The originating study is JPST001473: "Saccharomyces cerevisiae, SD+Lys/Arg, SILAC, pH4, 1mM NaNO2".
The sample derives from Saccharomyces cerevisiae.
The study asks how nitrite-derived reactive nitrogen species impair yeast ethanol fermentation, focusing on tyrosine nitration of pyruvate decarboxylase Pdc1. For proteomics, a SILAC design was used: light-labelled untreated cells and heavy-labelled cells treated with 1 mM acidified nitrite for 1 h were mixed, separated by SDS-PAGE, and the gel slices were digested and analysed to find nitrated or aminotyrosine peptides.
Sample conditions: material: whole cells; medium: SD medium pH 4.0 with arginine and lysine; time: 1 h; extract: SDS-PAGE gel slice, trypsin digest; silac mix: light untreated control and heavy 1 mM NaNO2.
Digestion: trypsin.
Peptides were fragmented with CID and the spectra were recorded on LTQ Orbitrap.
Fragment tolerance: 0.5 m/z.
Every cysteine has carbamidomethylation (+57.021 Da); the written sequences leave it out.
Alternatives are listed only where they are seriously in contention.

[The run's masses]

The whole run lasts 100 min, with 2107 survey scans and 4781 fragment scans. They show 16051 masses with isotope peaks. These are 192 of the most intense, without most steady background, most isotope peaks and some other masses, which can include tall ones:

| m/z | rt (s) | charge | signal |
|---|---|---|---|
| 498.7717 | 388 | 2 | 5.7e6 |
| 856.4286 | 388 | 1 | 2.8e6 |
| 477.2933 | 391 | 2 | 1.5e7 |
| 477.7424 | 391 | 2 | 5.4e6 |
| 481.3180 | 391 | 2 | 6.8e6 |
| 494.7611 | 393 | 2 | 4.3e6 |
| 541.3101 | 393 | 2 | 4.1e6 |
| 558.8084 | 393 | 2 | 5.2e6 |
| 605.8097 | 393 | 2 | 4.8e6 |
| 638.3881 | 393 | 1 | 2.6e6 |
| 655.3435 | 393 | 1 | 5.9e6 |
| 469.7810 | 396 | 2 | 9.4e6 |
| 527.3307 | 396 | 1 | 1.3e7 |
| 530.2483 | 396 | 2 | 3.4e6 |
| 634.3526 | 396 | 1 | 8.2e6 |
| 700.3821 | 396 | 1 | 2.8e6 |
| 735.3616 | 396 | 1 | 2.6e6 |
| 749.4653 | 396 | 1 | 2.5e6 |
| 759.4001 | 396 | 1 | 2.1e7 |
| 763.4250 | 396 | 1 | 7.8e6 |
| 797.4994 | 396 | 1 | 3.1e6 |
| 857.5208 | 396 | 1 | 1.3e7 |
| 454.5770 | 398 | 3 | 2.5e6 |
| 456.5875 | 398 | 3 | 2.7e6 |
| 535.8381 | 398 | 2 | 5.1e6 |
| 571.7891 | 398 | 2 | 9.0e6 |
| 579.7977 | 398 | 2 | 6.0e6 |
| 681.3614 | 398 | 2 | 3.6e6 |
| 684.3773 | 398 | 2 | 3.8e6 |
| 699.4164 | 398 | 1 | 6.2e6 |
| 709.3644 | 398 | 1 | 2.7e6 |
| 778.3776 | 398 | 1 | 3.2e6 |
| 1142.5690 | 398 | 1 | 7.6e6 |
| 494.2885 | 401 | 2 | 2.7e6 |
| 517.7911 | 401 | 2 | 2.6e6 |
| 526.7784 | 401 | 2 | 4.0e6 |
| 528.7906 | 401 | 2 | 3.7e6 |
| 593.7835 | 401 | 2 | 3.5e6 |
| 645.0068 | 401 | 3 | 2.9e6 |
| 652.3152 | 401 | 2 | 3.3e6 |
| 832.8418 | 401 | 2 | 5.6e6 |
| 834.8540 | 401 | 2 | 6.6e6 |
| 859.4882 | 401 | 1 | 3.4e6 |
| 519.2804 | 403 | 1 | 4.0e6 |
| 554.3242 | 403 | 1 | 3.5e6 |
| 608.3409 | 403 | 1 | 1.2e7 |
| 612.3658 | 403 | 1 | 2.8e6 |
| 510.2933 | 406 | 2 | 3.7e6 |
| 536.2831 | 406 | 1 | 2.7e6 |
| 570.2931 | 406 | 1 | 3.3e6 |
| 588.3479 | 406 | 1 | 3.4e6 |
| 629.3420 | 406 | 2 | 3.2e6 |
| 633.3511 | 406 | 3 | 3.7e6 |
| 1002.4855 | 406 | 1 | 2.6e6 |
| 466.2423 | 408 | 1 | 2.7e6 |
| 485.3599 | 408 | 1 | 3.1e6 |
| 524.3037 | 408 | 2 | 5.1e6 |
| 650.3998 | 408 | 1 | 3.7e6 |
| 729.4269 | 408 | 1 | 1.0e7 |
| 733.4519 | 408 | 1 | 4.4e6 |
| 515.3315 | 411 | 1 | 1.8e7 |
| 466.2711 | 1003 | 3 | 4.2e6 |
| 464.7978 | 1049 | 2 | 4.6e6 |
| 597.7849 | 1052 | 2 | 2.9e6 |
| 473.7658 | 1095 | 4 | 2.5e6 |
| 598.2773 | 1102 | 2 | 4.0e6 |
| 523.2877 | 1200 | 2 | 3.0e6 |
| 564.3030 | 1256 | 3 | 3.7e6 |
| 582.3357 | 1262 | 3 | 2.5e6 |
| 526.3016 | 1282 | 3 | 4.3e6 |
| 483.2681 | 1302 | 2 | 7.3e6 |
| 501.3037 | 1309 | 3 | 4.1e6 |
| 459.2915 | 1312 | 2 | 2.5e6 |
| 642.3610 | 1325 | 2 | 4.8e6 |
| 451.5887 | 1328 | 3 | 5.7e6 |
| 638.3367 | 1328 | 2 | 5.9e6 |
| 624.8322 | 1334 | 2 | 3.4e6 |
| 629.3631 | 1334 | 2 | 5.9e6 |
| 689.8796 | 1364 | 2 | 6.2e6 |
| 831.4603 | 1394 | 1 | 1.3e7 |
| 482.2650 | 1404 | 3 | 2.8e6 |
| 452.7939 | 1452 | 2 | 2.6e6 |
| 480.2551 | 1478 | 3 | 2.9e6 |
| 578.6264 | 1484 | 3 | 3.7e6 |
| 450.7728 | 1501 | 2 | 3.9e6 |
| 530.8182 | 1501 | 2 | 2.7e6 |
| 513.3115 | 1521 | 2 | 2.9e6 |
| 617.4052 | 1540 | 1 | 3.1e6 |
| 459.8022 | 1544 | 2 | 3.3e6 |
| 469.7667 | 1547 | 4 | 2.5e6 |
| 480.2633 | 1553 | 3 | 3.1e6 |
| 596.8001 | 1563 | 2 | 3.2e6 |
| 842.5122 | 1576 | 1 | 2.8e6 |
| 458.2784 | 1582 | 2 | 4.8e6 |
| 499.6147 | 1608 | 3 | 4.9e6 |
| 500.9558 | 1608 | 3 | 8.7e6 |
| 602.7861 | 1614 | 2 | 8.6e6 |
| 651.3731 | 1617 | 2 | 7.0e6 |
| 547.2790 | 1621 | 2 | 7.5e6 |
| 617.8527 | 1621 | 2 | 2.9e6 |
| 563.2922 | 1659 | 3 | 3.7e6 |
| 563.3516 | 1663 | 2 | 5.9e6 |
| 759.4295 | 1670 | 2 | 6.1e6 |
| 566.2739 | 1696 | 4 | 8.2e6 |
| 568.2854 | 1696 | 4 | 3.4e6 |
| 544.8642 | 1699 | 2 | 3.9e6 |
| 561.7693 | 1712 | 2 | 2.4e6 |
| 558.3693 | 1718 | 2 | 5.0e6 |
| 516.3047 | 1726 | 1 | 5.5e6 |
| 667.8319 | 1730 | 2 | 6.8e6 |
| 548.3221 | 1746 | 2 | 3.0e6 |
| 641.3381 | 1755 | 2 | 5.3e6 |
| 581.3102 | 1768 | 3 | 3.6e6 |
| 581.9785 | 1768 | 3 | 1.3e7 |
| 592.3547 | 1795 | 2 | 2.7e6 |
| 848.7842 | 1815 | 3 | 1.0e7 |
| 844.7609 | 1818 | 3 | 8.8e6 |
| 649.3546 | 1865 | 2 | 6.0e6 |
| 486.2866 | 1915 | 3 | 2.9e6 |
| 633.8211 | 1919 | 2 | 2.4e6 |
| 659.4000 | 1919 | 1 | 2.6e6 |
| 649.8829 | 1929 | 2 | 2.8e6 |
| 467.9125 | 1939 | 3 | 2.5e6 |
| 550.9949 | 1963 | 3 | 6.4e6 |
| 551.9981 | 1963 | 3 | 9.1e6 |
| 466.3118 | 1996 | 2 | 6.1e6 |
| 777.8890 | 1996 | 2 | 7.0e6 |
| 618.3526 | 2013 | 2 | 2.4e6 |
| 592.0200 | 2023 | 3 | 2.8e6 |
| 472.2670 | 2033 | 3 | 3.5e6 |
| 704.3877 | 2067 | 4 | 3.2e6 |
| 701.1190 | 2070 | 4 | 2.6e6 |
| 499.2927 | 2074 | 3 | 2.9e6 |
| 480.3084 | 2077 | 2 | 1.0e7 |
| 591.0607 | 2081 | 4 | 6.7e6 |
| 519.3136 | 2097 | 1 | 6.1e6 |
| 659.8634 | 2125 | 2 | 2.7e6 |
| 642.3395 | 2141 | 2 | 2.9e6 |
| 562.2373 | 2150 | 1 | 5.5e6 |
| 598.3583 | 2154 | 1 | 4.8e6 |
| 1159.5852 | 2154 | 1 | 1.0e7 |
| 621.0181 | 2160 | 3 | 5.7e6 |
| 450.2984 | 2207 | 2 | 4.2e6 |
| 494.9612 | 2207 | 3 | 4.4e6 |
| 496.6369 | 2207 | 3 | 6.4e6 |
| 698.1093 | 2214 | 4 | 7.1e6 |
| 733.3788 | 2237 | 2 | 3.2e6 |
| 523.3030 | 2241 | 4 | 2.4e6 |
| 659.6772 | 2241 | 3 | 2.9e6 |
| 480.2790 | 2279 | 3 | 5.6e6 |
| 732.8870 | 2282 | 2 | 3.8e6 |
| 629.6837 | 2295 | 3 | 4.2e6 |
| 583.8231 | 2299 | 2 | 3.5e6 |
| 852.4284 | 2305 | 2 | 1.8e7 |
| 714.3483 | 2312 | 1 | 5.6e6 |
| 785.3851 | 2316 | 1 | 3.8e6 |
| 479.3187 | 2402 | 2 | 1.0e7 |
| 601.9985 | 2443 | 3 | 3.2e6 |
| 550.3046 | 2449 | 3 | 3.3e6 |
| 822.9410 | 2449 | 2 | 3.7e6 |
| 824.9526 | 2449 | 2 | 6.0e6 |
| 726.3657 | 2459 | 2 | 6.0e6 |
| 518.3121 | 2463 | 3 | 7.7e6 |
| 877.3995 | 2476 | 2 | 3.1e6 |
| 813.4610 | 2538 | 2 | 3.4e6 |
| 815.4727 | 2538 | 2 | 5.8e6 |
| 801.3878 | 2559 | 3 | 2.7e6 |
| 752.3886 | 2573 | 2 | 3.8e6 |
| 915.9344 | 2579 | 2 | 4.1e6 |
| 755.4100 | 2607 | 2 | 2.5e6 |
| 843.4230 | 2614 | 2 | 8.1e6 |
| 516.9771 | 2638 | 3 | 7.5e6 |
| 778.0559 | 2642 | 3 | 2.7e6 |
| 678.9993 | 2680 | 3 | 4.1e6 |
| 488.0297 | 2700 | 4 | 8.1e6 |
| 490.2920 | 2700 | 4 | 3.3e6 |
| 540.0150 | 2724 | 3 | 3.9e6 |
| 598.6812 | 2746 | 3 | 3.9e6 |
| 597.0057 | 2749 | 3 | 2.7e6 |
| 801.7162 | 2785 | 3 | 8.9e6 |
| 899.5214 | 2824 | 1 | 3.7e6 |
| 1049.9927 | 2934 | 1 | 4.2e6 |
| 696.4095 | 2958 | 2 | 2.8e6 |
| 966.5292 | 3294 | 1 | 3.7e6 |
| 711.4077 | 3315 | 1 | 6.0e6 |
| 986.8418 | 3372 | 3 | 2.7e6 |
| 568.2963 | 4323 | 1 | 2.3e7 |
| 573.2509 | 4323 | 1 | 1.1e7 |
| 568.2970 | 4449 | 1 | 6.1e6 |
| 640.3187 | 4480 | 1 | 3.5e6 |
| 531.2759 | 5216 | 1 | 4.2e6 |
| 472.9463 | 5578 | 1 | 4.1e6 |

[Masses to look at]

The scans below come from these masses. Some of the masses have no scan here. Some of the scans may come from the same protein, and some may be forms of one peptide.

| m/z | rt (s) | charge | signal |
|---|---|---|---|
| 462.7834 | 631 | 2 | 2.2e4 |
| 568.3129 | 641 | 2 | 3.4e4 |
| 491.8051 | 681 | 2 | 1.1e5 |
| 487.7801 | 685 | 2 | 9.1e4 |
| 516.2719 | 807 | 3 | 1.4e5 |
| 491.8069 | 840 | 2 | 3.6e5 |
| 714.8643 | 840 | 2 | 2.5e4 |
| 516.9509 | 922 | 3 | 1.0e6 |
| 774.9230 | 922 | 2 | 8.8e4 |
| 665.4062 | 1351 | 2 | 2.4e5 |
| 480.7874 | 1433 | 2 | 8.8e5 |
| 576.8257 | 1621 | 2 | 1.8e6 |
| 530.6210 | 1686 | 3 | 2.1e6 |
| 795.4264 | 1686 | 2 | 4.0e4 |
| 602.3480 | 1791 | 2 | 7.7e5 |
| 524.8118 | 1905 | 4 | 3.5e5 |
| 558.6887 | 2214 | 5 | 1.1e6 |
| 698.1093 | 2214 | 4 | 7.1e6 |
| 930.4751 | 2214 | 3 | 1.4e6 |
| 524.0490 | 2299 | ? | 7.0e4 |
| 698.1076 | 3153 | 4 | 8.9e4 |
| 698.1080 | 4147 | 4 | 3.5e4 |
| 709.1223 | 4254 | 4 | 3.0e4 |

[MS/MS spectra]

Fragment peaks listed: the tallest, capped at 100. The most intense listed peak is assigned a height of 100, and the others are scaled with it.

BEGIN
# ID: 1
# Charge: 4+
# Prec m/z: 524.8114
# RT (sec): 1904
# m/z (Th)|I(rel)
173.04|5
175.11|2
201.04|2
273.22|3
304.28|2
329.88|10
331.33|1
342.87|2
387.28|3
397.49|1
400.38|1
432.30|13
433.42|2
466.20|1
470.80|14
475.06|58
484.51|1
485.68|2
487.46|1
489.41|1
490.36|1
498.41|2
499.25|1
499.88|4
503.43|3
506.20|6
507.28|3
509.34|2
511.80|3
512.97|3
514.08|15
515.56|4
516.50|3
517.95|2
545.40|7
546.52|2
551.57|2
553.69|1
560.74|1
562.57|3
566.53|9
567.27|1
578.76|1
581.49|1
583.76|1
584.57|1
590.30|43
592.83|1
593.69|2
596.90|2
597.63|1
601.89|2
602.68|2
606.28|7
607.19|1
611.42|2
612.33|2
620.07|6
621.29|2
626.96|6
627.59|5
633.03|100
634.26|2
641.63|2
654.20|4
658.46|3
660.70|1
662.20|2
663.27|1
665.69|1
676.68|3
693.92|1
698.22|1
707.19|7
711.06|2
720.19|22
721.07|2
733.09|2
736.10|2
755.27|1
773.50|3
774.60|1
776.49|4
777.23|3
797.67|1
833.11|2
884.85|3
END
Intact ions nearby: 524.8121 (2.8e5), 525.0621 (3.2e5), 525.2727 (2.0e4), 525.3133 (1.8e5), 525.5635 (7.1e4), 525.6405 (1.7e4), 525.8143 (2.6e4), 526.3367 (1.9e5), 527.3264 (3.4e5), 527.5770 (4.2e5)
Peaks accounted for: 304.28 = y2, 432.30 = y3, 545.40 = y4, 329.88 = y5^2+, 773.50 = y6, 601.89 = y11^2+, 707.19 = y13^2+, 566.53 = y15^3+, 884.85 = y16^2+, 590.30 = y16^3+, 633.03 = y17^3+, 498.41 = b9^2+, 562.57 = b11^2+, 720.19 = b14^2+, 514.08 = y9-18^2+, 433.42 = y3 13C, 546.52 = y4 13C, 774.60 = y6 13C
Sequence: TVKAQRPITGASLDLIKER
Probability correct: 0.99

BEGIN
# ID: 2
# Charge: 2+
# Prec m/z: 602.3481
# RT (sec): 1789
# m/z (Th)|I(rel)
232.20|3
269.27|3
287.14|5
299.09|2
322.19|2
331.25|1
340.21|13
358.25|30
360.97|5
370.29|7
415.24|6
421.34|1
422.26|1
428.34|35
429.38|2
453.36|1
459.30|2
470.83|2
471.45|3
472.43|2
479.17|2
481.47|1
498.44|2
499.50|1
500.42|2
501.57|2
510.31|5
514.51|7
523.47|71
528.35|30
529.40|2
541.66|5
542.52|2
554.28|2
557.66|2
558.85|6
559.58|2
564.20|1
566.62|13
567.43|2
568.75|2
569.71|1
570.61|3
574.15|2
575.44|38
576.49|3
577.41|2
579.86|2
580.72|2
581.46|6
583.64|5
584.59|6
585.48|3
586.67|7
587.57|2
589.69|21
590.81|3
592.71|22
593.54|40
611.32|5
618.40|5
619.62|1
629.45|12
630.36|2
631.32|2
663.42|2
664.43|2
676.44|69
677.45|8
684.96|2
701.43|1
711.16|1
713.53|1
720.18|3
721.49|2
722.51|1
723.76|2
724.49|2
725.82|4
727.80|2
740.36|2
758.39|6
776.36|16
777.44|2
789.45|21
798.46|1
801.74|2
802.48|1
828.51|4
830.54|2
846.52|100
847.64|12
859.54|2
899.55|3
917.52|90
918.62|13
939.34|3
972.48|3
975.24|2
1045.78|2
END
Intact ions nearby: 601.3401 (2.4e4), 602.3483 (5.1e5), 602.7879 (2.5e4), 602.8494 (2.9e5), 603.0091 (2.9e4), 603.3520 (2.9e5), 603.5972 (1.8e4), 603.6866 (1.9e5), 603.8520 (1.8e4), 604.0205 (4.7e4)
Peaks accounted for: 232.20 = y2, 428.34 = y4, 575.44 = y5, 676.44 = y6, 789.45 = y7, 846.52 = y8, 917.52 = y9, 1045.78 = y10, 523.47 = y10^2+, 558.85 = y11^2+, 287.14 = b3, 358.25 = b4, 415.24 = b5, 528.35 = b6, 629.45 = b7, 776.36 = b8, 828.51 = y8-18, 899.55 = y9-18, 269.27 = b3-18, 340.21 = b4-18, 510.31 = b6-18, 611.32 = b7-18, 758.39 = b8-18, 593.54 = precursor-18^2+, 429.38 = y4 13C, 529.40 = b6 13C, 576.49 = y5 13C, 630.36 = b7 13C, 677.45 = y6 13C, 777.44 = b8 13C, 847.64 = y8 13C, 918.62 = y9 13C
Sequence: SAKAGLTFPVGR
Probability correct: 0.99

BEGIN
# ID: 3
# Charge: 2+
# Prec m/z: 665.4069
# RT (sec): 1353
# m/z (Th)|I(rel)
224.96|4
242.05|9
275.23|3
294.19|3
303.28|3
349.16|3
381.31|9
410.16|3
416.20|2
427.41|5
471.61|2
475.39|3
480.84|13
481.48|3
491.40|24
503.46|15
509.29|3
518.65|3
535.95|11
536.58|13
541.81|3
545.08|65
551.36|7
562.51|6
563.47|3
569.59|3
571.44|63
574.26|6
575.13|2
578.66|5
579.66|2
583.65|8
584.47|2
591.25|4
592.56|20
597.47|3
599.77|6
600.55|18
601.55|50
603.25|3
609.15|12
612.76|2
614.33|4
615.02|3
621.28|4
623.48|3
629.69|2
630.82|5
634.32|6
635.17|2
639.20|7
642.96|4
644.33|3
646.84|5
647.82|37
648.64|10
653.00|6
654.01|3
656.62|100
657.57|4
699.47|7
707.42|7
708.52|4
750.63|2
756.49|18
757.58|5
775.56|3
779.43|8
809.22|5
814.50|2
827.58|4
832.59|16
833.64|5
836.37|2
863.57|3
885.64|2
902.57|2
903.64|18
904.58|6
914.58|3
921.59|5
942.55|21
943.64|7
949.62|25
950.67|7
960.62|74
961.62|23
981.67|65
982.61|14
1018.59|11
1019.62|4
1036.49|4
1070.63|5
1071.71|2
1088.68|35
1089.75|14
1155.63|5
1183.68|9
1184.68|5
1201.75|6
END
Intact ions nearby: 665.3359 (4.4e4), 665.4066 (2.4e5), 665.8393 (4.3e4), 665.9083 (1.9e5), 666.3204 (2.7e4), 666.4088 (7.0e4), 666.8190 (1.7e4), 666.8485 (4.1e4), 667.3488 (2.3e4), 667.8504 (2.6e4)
Peaks accounted for: 294.19 = y2, 381.31 = y3, 551.36 = y5, 707.42 = y6, 903.64 = y8, 960.62 = y9, 480.84 = y9^2+, 1088.68 = y10, 545.08 = y10^2+, 609.15 = y11^2+, 242.05 = b2, 427.41 = b4, 623.48 = b6, 779.43 = b7, 949.62 = b9, 1183.68 = b11, 592.56 = b11^2+, 885.64 = y8-18, 942.55 = y9-18, 1070.63 = y10-18, 535.95 = y10-18^2+, 1018.59 = b10-18, 656.62 = precursor-18^2+, 708.52 = y6 13C, 904.58 = y8 13C, 950.67 = b9 13C, 961.62 = y9 13C, 1089.75 = y10 13C, 1184.68 = b11 13C
Sequence: IQKGPVRGISFK
Probability correct: 0.99

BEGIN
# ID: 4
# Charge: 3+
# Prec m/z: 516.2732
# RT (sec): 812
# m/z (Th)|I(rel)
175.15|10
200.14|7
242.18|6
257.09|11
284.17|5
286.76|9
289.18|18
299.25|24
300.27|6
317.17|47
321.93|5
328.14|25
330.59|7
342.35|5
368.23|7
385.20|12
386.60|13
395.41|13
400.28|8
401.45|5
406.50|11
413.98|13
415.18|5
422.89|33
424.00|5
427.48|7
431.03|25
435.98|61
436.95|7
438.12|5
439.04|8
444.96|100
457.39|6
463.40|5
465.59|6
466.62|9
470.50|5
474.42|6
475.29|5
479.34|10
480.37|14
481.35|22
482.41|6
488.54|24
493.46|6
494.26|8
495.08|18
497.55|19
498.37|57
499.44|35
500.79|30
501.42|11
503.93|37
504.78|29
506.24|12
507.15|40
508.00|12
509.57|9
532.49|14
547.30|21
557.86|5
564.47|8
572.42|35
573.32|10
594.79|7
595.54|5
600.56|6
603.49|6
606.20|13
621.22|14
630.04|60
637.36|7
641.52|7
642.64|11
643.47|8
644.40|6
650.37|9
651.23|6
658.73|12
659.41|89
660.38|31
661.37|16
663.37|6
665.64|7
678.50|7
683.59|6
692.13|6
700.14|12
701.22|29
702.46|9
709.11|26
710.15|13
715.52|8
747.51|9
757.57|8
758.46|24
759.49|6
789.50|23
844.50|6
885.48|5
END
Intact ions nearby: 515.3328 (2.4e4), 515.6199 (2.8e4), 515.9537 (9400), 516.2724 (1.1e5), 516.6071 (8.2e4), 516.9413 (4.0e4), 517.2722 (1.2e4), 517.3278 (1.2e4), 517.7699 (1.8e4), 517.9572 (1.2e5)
Peaks accounted for: 289.18 = y3, 572.42 = y6, 286.76 = y6^2+, 659.41 = y7, 758.46 = y8, 500.79 = y10^2+, 547.30 = b4, 789.50 = b6, 395.41 = b6^2+, 444.96 = b7^2+, 488.54 = b8^2+, 630.04 = b11^2+, 400.28 = b3-18, 435.98 = b7-18^2+, 479.34 = b8-18^2+, 573.32 = y6 13C, 660.38 = y7 13C, 759.49 = y8 13C
Sequence: FNRENKVSPADAAK
Probability correct: 0.99

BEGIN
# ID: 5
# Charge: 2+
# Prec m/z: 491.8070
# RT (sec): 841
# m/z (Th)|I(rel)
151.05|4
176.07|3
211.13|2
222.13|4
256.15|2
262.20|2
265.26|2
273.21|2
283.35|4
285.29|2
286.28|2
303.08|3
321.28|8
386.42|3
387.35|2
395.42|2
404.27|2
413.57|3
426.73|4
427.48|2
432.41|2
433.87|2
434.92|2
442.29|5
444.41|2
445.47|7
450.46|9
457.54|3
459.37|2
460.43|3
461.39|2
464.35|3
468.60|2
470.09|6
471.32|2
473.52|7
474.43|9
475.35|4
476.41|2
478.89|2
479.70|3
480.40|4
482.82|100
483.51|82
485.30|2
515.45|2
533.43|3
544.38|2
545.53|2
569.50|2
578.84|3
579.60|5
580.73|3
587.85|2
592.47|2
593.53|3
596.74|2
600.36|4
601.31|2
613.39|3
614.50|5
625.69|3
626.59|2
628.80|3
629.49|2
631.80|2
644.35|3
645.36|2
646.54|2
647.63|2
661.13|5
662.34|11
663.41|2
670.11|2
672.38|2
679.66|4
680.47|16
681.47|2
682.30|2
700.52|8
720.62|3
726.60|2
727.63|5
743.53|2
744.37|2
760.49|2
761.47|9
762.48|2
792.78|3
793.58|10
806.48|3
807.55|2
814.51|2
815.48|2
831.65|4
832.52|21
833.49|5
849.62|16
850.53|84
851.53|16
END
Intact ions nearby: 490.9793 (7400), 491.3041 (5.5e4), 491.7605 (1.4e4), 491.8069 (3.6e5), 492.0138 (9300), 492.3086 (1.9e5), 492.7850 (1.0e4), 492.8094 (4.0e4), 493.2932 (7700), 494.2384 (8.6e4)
Peaks accounted for: 151.05 = y1, 222.13 = y2, 321.28 = y3, 450.46 = y4, 680.47 = y6, 793.58 = y7, 850.53 = y8, 533.43 = b5, 662.34 = b6, 761.47 = b7, 832.52 = b8, 285.29 = b3-18, 644.35 = b6-18, 815.48 = b8-17, 482.82 = precursor-18^2+, 681.47 = y6 13C, 762.48 = b7 13C, 851.53 = y8 13C
Sequence: K[Label:2H(4)]GITEEVAK[Label:2H(4)]
Probability correct: 0.99

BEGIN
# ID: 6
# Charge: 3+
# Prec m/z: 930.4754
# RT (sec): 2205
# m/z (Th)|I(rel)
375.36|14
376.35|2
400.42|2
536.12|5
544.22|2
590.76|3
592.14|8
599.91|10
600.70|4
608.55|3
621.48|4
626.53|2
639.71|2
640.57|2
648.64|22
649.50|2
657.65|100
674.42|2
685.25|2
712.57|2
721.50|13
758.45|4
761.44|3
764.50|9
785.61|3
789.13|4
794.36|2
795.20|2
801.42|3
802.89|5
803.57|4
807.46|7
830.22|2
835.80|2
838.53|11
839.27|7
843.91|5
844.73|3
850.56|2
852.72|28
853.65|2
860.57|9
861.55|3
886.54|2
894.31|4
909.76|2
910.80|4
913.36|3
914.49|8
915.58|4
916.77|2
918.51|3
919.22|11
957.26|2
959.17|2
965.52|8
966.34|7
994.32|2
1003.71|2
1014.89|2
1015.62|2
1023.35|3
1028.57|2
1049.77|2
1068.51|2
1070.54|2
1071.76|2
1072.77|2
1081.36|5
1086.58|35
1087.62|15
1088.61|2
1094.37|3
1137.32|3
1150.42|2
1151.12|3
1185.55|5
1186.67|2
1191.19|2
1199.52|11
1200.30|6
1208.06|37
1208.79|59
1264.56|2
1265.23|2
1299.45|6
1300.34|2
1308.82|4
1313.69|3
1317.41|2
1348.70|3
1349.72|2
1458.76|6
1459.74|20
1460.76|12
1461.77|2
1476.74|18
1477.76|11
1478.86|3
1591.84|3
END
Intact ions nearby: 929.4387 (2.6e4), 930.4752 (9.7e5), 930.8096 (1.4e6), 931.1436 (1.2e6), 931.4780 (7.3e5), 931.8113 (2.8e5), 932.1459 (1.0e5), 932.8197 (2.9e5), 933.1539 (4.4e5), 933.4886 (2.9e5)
Peaks accounted for: 375.36 = y3, 761.44 = y7, 860.57 = y8, 1086.58 = y10, 1185.55 = y11, 1348.70 = y12, 1476.74 = y13, 1591.84 = y14, 1081.36 = y18^2+, 764.50 = y19^3+, 785.61 = b6, 914.49 = b7, 1070.54 = b8, 599.91 = b9^2+, 1313.69 = b10, 657.65 = b10^2+, 852.72 = b13^2+, 965.52 = b15^2+, 1208.06 = b20^2+, 1459.74 = y13-17, 721.50 = b11^2+ or y18^3+, 1199.52 = b20-18^2+ or b20-17^2+, 376.35 = y3 13C, 861.55 = y8 13C, 915.58 = b7 13C, 1087.62 = y10 13C, 1186.67 = y11 13C, 1349.72 = y12 13C, 1460.76 = y13-17 13C, 1477.76 = y13 13C
Sequence: LQEEERERKDQYVPEVSALDLSR
Probability correct: 0.99

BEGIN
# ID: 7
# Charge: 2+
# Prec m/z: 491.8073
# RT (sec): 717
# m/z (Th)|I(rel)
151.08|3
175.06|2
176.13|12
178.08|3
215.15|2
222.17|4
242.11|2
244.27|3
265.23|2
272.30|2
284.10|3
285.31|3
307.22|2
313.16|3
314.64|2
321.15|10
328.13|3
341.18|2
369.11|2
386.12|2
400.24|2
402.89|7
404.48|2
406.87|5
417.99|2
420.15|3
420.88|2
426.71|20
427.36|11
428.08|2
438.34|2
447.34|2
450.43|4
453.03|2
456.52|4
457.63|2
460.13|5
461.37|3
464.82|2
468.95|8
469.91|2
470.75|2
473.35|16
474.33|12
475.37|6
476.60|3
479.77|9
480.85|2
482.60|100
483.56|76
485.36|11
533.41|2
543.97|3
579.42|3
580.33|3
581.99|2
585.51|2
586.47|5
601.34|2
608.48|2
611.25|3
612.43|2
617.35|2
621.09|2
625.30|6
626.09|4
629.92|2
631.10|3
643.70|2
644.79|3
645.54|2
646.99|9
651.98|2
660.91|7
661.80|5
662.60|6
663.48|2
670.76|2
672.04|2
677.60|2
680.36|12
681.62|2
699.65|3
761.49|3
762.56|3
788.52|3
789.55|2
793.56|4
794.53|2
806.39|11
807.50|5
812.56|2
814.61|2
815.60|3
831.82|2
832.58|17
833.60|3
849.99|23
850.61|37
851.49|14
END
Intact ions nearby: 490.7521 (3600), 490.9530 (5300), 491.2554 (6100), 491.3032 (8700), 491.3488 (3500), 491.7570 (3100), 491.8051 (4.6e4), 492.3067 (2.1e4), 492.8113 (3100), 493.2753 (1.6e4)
The same precursor as scan 5, but 2 min earlier. Shared peaks include scan 5's b8, y1, y2, y3, y4, y6, y7 and y8.
Peaks accounted for: 151.08 = y1, 222.17 = y2, 321.15 = y3, 450.43 = y4, 579.42 = y5, 680.36 = y6, 793.56 = y7, 850.61 = y8, 761.49 = b7, 832.58 = b8, 482.60 = precursor-18^2+, 794.53 = y7 13C, 851.49 = y8 13C
Sequence: K[Label:2H(4)]GITEEVAK[Label:2H(4)]
Probability correct: 0.99

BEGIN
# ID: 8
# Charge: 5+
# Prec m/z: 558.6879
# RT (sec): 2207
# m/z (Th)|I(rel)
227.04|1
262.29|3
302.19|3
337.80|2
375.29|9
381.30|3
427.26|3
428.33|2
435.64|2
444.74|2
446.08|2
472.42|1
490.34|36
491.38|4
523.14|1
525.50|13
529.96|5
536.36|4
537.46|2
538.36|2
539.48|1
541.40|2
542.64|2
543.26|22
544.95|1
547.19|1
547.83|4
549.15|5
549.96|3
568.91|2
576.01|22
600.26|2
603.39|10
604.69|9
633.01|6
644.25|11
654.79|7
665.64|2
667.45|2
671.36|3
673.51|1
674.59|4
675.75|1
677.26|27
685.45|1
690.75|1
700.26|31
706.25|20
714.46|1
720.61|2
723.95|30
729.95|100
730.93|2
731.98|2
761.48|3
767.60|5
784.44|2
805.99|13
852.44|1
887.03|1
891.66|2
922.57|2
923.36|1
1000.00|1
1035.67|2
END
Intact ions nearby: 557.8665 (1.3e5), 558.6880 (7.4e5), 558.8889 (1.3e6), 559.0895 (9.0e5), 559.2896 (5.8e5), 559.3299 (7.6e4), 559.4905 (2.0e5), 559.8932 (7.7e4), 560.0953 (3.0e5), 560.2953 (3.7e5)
Peaks accounted for: 262.29 = y2, 375.29 = y3, 490.34 = y4, 603.39 = y5, 302.19 = y5^2+, 674.59 = y6, 761.48 = y7, 381.30 = y7^2+, 644.25 = b15^3+, 677.26 = b16^3+, 706.25 = b17^3+, 805.99 = b20^3+, 700.26 = b17-18^3+, 729.95 = b18^3+ or y13-18^2+, 491.38 = y4 13C, 675.75 = y6 13C
Sequence: LQEEERERKDQYVPEVSALDLSR
Probability correct: 0.90

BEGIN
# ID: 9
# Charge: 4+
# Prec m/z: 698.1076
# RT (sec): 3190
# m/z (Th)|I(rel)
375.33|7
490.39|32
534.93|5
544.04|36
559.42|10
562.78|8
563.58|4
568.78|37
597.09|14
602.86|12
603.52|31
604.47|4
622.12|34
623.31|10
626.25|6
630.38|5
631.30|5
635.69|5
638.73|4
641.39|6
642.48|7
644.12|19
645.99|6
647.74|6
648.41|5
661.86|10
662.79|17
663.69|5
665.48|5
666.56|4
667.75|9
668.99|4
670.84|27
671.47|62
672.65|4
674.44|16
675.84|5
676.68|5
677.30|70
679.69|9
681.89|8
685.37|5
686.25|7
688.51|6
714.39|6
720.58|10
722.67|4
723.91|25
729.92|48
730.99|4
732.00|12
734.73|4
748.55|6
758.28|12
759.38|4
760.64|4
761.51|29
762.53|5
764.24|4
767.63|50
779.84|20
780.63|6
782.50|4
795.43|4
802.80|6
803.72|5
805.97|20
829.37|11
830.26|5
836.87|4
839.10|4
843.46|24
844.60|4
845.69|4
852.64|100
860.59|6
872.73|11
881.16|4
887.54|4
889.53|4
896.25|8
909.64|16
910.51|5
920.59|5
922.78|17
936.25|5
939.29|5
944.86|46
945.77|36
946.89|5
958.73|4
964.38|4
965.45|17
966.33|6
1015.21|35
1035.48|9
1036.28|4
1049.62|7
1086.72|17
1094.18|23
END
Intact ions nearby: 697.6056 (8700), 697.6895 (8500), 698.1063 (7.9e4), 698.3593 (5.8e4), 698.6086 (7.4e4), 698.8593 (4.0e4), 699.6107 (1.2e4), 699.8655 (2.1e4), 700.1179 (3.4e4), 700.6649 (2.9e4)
Same neutral mass as scan 8, in a different charge state, but 16 min later. Recurring here: that scan's b16^3+, b20^3+, y3, y4, y5, y6 and y7.
Peaks accounted for: 375.33 = y3, 490.39 = y4, 603.52 = y5, 674.44 = y6, 761.51 = y7, 1086.72 = y10, 544.04 = y10^2+, 852.64 = b13^2+, 568.78 = b13^3+, 965.45 = b15^2+, 1015.21 = b16^2+, 677.30 = b16^3+, 1094.18 = b18^2+, 767.63 = b19^3+, 805.97 = b20^3+, 872.73 = b22^3+, 604.47 = y5 13C, 762.53 = y7 13C
Sequence: LQEEERERKDQYVPEVSALDLSR
Probability correct: 0.99

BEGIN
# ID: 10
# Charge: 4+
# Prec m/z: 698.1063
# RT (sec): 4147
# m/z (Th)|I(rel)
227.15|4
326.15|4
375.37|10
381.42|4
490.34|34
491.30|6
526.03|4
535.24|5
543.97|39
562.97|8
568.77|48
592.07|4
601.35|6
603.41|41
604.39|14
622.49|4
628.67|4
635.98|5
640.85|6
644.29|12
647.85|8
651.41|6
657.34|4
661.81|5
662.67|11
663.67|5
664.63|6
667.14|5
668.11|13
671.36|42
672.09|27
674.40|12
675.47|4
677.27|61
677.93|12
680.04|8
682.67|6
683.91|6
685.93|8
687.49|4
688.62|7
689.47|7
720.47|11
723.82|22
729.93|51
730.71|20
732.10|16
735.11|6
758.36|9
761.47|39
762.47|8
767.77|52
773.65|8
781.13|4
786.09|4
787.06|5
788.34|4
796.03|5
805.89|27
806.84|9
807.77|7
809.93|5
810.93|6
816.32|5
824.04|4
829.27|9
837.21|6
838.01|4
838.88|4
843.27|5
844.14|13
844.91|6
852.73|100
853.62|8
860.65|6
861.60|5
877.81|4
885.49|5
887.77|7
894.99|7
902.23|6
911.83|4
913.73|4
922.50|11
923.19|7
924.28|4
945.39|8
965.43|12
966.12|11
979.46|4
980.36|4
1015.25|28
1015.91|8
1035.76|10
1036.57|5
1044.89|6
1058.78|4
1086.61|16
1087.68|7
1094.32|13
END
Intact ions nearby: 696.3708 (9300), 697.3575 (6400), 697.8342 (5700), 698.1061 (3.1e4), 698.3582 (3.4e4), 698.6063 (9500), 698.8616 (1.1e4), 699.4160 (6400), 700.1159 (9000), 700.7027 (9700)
The same precursor as scan 9, but 16 min later. Recurring here: that scan's b20^3+, y3, y4, y5, y6, y7, y10 and y10^2+.
Peaks accounted for: 375.37 = y3, 490.34 = y4, 603.41 = y5, 674.40 = y6, 761.47 = y7, 1086.61 = y10, 543.97 = y10^2+, 852.73 = b13^2+, 568.77 = b13^3+, 965.43 = b15^2+, 644.29 = b15^3+, 1015.25 = b16^2+, 677.27 = b16^3+, 1094.32 = b18^2+, 767.77 = b19^3+, 805.89 = b20^3+, 729.93 = b18^3+ or y13-18^2+, 491.30 = y4 13C, 604.39 = y5 13C, 675.47 = y6 13C, 762.47 = y7 13C, 1087.68 = y10 13C
Sequence: LQEEERERKDQYVPEVSALDLSR
Probability correct: 0.99

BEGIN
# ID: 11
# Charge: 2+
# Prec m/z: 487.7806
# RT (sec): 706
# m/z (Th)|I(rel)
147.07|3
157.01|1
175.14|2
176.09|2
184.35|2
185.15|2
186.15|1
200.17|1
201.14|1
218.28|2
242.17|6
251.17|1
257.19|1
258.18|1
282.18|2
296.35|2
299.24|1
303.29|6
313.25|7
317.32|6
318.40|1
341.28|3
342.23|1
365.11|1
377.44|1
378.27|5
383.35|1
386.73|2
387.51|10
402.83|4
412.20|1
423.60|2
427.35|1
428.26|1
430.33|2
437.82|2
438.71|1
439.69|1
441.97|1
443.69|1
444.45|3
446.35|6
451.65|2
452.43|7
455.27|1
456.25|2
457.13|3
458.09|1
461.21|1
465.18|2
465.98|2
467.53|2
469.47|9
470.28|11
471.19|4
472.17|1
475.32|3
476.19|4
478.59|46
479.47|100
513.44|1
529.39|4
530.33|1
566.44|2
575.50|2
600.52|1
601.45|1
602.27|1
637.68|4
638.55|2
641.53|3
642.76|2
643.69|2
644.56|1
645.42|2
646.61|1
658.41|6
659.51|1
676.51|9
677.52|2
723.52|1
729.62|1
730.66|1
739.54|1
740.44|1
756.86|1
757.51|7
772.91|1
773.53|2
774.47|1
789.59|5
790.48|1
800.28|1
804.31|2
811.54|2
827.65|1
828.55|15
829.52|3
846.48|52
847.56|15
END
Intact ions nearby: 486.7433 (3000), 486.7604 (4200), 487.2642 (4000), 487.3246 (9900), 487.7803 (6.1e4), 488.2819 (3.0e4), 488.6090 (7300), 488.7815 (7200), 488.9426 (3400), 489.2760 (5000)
Peaks accounted for: 147.07 = y1, 218.28 = y2, 317.32 = y3, 446.35 = y4, 575.50 = y5, 676.51 = y6, 789.59 = y7, 846.48 = y8, 529.39 = b5, 757.51 = b7, 828.55 = b8, 282.18 = b3-17, 478.59 = precursor-18^2+, 530.33 = b5 13C, 677.52 = y6 13C, 790.48 = y7 13C, 847.56 = y8 13C
Sequence: KGITEEVAK
Probability correct: 0.99

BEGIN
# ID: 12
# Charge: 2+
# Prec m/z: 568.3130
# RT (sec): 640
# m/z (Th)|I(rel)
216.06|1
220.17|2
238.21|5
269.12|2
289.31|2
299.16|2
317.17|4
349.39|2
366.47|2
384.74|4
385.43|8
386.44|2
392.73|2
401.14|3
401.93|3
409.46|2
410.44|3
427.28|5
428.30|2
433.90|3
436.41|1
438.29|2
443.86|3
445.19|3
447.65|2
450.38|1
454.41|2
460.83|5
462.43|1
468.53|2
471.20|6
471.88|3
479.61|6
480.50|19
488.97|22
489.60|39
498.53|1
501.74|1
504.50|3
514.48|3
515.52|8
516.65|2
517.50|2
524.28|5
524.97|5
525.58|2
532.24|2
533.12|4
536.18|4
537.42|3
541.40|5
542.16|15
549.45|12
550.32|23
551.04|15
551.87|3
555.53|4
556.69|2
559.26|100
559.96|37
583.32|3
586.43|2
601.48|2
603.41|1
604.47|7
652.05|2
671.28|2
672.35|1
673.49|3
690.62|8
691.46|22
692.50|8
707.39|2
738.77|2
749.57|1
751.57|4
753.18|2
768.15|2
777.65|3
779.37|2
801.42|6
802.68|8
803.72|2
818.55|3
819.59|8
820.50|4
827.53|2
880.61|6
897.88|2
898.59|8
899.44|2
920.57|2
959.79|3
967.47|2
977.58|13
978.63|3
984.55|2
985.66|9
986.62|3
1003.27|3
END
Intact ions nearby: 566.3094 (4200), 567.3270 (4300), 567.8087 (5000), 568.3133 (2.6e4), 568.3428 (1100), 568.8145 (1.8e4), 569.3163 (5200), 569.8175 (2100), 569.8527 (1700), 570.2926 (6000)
Peaks accounted for: 238.21 = y2, 385.43 = y3, 604.47 = y5, 691.46 = y6, 819.59 = y7, 920.57 = y8, 977.58 = y9, 489.60 = y9^2+, 317.17 = b4, 445.19 = b5, 532.24 = b6, 751.57 = b8, 898.59 = b9, 985.66 = b10, 673.49 = y6-18, 480.50 = y9-18^2+, 427.28 = b5-18, 880.61 = b9-18, 559.26 = precursor-18^2+, 386.44 = y3 13C, 692.50 = y6 13C, 820.50 = y7 13C, 899.44 = b9 13C, 978.63 = y9 13C, 986.62 = b10 13C
Sequence: SAGTQSSK[Label:2H(4)]FSK[Label:2H(4)]
Probability correct: 0.99

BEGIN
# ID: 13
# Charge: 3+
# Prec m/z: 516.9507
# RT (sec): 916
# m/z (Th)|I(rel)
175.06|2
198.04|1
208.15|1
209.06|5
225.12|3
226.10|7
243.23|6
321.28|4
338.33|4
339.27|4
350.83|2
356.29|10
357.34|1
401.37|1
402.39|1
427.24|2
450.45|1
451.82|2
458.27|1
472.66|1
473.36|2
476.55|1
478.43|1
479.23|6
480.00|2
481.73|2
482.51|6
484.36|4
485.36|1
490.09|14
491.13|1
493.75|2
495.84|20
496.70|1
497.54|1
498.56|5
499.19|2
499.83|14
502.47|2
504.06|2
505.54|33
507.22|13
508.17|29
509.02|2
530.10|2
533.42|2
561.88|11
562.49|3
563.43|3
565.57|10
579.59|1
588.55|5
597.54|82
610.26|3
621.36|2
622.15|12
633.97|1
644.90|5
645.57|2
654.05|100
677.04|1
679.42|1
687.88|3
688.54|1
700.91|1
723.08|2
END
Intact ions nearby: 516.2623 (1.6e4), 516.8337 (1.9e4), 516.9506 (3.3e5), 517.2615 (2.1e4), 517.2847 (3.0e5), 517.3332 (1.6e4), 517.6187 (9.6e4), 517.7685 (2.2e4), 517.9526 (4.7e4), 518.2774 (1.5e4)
Peaks accounted for: 175.06 = y1, 563.43 = y4, 451.82 = y7^2+, 561.88 = y9^2+, 597.54 = y10^2+, 654.05 = y11^2+, 243.23 = b2, 356.29 = b3, 427.24 = b4, 484.36 = b5, 687.88 = b12^2+, 225.12 = b2-18, 338.33 = b3-18, 357.34 = b3 13C, 485.36 = b5 13C
Sequence: NKIAGYTTHLM[Oxidation]KR
Probability correct: 0.99

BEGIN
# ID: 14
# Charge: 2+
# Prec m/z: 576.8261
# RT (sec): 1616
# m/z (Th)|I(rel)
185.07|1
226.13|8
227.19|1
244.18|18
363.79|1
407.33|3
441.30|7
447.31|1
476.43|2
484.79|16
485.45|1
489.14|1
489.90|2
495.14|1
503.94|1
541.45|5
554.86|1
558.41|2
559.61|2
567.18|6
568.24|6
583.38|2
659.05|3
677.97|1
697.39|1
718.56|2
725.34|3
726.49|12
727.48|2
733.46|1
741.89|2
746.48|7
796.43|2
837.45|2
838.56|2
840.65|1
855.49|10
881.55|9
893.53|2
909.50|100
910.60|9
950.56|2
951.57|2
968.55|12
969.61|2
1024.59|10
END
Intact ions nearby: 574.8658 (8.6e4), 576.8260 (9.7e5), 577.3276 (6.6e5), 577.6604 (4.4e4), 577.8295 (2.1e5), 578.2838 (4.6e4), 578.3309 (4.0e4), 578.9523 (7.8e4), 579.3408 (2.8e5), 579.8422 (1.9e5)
Peaks accounted for: 244.18 = y2, 407.33 = y3, 726.49 = y5, 855.49 = y6, 968.55 = y7, 484.79 = y7^2+, 541.45 = y8^2+, 583.38 = b5, 746.48 = b6, 909.50 = b7, 226.13 = y2-18, 837.45 = y6-18, 838.56 = y6-17, 950.56 = y7-18, 881.55 = a7, 727.48 = y5 13C, 910.60 = b7 13C, 969.61 = y7 13C
Sequence: ALIERYYPK
Probability correct: 0.99

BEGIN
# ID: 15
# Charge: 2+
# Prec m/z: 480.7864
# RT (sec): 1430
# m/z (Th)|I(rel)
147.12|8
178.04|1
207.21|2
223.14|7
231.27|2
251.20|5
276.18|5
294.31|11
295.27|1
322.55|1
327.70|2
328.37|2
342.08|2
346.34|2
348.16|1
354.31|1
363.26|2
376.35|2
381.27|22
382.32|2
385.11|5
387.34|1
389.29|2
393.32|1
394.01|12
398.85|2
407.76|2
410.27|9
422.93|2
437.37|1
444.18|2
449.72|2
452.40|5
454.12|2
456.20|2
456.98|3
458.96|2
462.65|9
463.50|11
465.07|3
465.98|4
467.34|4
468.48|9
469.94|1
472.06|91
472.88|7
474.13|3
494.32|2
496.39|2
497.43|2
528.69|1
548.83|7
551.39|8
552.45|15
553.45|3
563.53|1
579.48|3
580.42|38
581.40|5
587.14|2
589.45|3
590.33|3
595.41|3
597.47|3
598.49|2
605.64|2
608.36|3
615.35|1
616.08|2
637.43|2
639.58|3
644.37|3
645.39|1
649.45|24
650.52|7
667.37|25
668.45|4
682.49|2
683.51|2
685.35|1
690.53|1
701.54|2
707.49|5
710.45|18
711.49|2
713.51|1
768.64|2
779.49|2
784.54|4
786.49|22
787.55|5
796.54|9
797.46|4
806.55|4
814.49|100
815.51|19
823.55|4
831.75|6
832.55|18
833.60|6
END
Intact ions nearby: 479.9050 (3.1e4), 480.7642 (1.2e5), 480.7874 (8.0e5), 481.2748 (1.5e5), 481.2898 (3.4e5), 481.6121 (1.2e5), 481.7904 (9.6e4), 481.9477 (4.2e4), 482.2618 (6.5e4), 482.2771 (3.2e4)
Relative to scan 3, the neutral mass is about 369.24 Da lighter. Shared peaks include that scan's y2, y3, y5 and y6. Shifted by that mass: that scan's b7 to 410.27 (b4 here), b9 to 580.42 (b6 here), b11 to 814.49 (b8 here).
Peaks accounted for: 147.12 = y1, 294.31 = y2, 381.27 = y3, 551.39 = y5, 707.49 = y6, 806.55 = y7, 410.27 = b4, 467.34 = b5, 580.42 = b6, 667.37 = b7, 814.49 = b8, 363.26 = y3-18, 649.45 = b7-18, 796.54 = b8-18, 552.45 = a6, 786.49 = a8, 472.06 = precursor-18^2+, 382.32 = y3 13C, 581.40 = b6 13C, 668.45 = b7 13C, 815.51 = b8 13C
Sequence: GPVRGISFK
Probability correct: 0.99

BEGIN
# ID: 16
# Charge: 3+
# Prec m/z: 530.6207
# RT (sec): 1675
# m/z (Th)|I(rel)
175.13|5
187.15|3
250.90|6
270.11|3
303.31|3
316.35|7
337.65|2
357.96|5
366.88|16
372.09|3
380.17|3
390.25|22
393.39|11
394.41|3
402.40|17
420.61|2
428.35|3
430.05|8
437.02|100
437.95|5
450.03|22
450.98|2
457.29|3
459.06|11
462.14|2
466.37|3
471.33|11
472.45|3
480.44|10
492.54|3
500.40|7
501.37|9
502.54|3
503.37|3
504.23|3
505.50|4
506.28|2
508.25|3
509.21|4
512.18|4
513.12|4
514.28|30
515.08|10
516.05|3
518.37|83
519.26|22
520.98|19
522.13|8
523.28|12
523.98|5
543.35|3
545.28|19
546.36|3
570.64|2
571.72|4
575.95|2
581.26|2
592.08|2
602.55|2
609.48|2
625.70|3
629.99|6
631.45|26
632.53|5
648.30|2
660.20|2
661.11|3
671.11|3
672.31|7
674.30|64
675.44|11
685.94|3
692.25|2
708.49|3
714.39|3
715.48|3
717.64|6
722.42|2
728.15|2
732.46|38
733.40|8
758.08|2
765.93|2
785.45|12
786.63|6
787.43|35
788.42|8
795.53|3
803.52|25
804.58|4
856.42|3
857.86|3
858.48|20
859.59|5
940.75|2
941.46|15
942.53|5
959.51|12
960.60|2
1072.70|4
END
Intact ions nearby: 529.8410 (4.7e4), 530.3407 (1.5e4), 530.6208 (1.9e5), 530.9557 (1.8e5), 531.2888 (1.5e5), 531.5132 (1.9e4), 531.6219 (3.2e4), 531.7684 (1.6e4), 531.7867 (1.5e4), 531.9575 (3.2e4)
Peaks accounted for: 175.13 = y1, 303.31 = y2, 390.25 = y3, 518.37 = y4, 631.45 = y5, 732.46 = y6, 366.88 = y6^2+, 803.52 = y7, 402.40 = y7^2+, 459.06 = y8^2+, 523.28 = y9^2+, 545.28 = b4, 674.30 = b5, 787.43 = b6, 858.48 = b7, 959.51 = b8, 480.44 = b8^2+, 501.37 = y4-17, 393.39 = y7-18^2+, 450.03 = y8-18^2+, 941.46 = b8-18, 471.33 = b8-18^2+, 502.54 = y4-17 13C, 519.26 = y4 13C, 546.36 = b4 13C, 632.53 = y5 13C, 675.44 = b5 13C, 733.40 = y6 13C, 788.42 = b6 13C, 804.58 = y7 13C, 859.59 = b7 13C, 960.60 = b8 13C
Sequence: RLCDEIATIQSKR
Probability correct: 0.99

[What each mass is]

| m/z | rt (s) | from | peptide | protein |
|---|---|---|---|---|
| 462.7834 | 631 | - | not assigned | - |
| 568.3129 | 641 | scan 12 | SAGTQSSK[Label:2H(4)]FSK[Label:2H(4)] | RPL24A |
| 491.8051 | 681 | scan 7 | K[Label:2H(4)]GITEEVAK[Label:2H(4)] | RPL24A (or a close relative) |
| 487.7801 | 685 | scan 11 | KGITEEVAK | RPL24A (or a close relative) |
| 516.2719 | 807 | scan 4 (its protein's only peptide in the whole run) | FNRENKVSPADAAK | RPS26A (rests on one peptide) |
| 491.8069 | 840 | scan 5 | K[Label:2H(4)]GITEEVAK[Label:2H(4)] | RPL24A (or a close relative) |
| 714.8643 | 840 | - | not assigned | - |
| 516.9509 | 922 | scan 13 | NKIAGYTTHLM[Oxidation]KR | RPS17B (or a close relative) |
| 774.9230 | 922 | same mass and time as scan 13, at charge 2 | NKIAGYTTHLM[Oxidation]KR | RPS17B (or a close relative) |
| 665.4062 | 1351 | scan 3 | IQKGPVRGISFK | RPS17B (or a close relative) |
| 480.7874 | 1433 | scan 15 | GPVRGISFK | RPS17B (or a close relative) |
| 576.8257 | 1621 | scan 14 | ALIERYYPK | RPS17B (or a close relative) |
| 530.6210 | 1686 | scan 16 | RLCDEIATIQSKR | RPS17B (or a close relative) |
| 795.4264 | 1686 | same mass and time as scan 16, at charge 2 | RLCDEIATIQSKR | RPS17B (or a close relative) |
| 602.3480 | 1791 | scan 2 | SAKAGLTFPVGR | HTA1 (or a close relative) |
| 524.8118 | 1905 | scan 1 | TVKAQRPITGASLDLIKER | RPL24A (or a close relative) |
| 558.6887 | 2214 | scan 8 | LQEEERERKDQYVPEVSALDLSR | RPS17B (or a close relative) |
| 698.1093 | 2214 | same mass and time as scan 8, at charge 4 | LQEEERERKDQYVPEVSALDLSR | RPS17B (or a close relative) |
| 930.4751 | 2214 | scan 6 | LQEEERERKDQYVPEVSALDLSR | RPS17B (or a close relative) |
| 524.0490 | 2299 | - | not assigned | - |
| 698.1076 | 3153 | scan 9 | LQEEERERKDQYVPEVSALDLSR | RPS17B (or a close relative) |
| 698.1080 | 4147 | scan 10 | LQEEERERKDQYVPEVSALDLSR | RPS17B (or a close relative) |
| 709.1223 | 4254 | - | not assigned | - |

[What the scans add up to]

- Scans 1, 5, 7, 11 and 12: 3 peptides of Large ribosomal subunit protein eL24A (RPL24A, P04449). These scans cover residues 61-69, 75-93 and 130-140 of its 155 residues. 2 of the peptides could also come from a close relative.
- Scans 3, 6, 8, 9, 10, 13, 14, 15 and 16: 6 peptides of Small ribosomal subunit protein eS17B (RPS17B, P14127). These scans cover residues 15-23, 33-45 and 48-95 of its 136 residues. Each could also come from a close relative.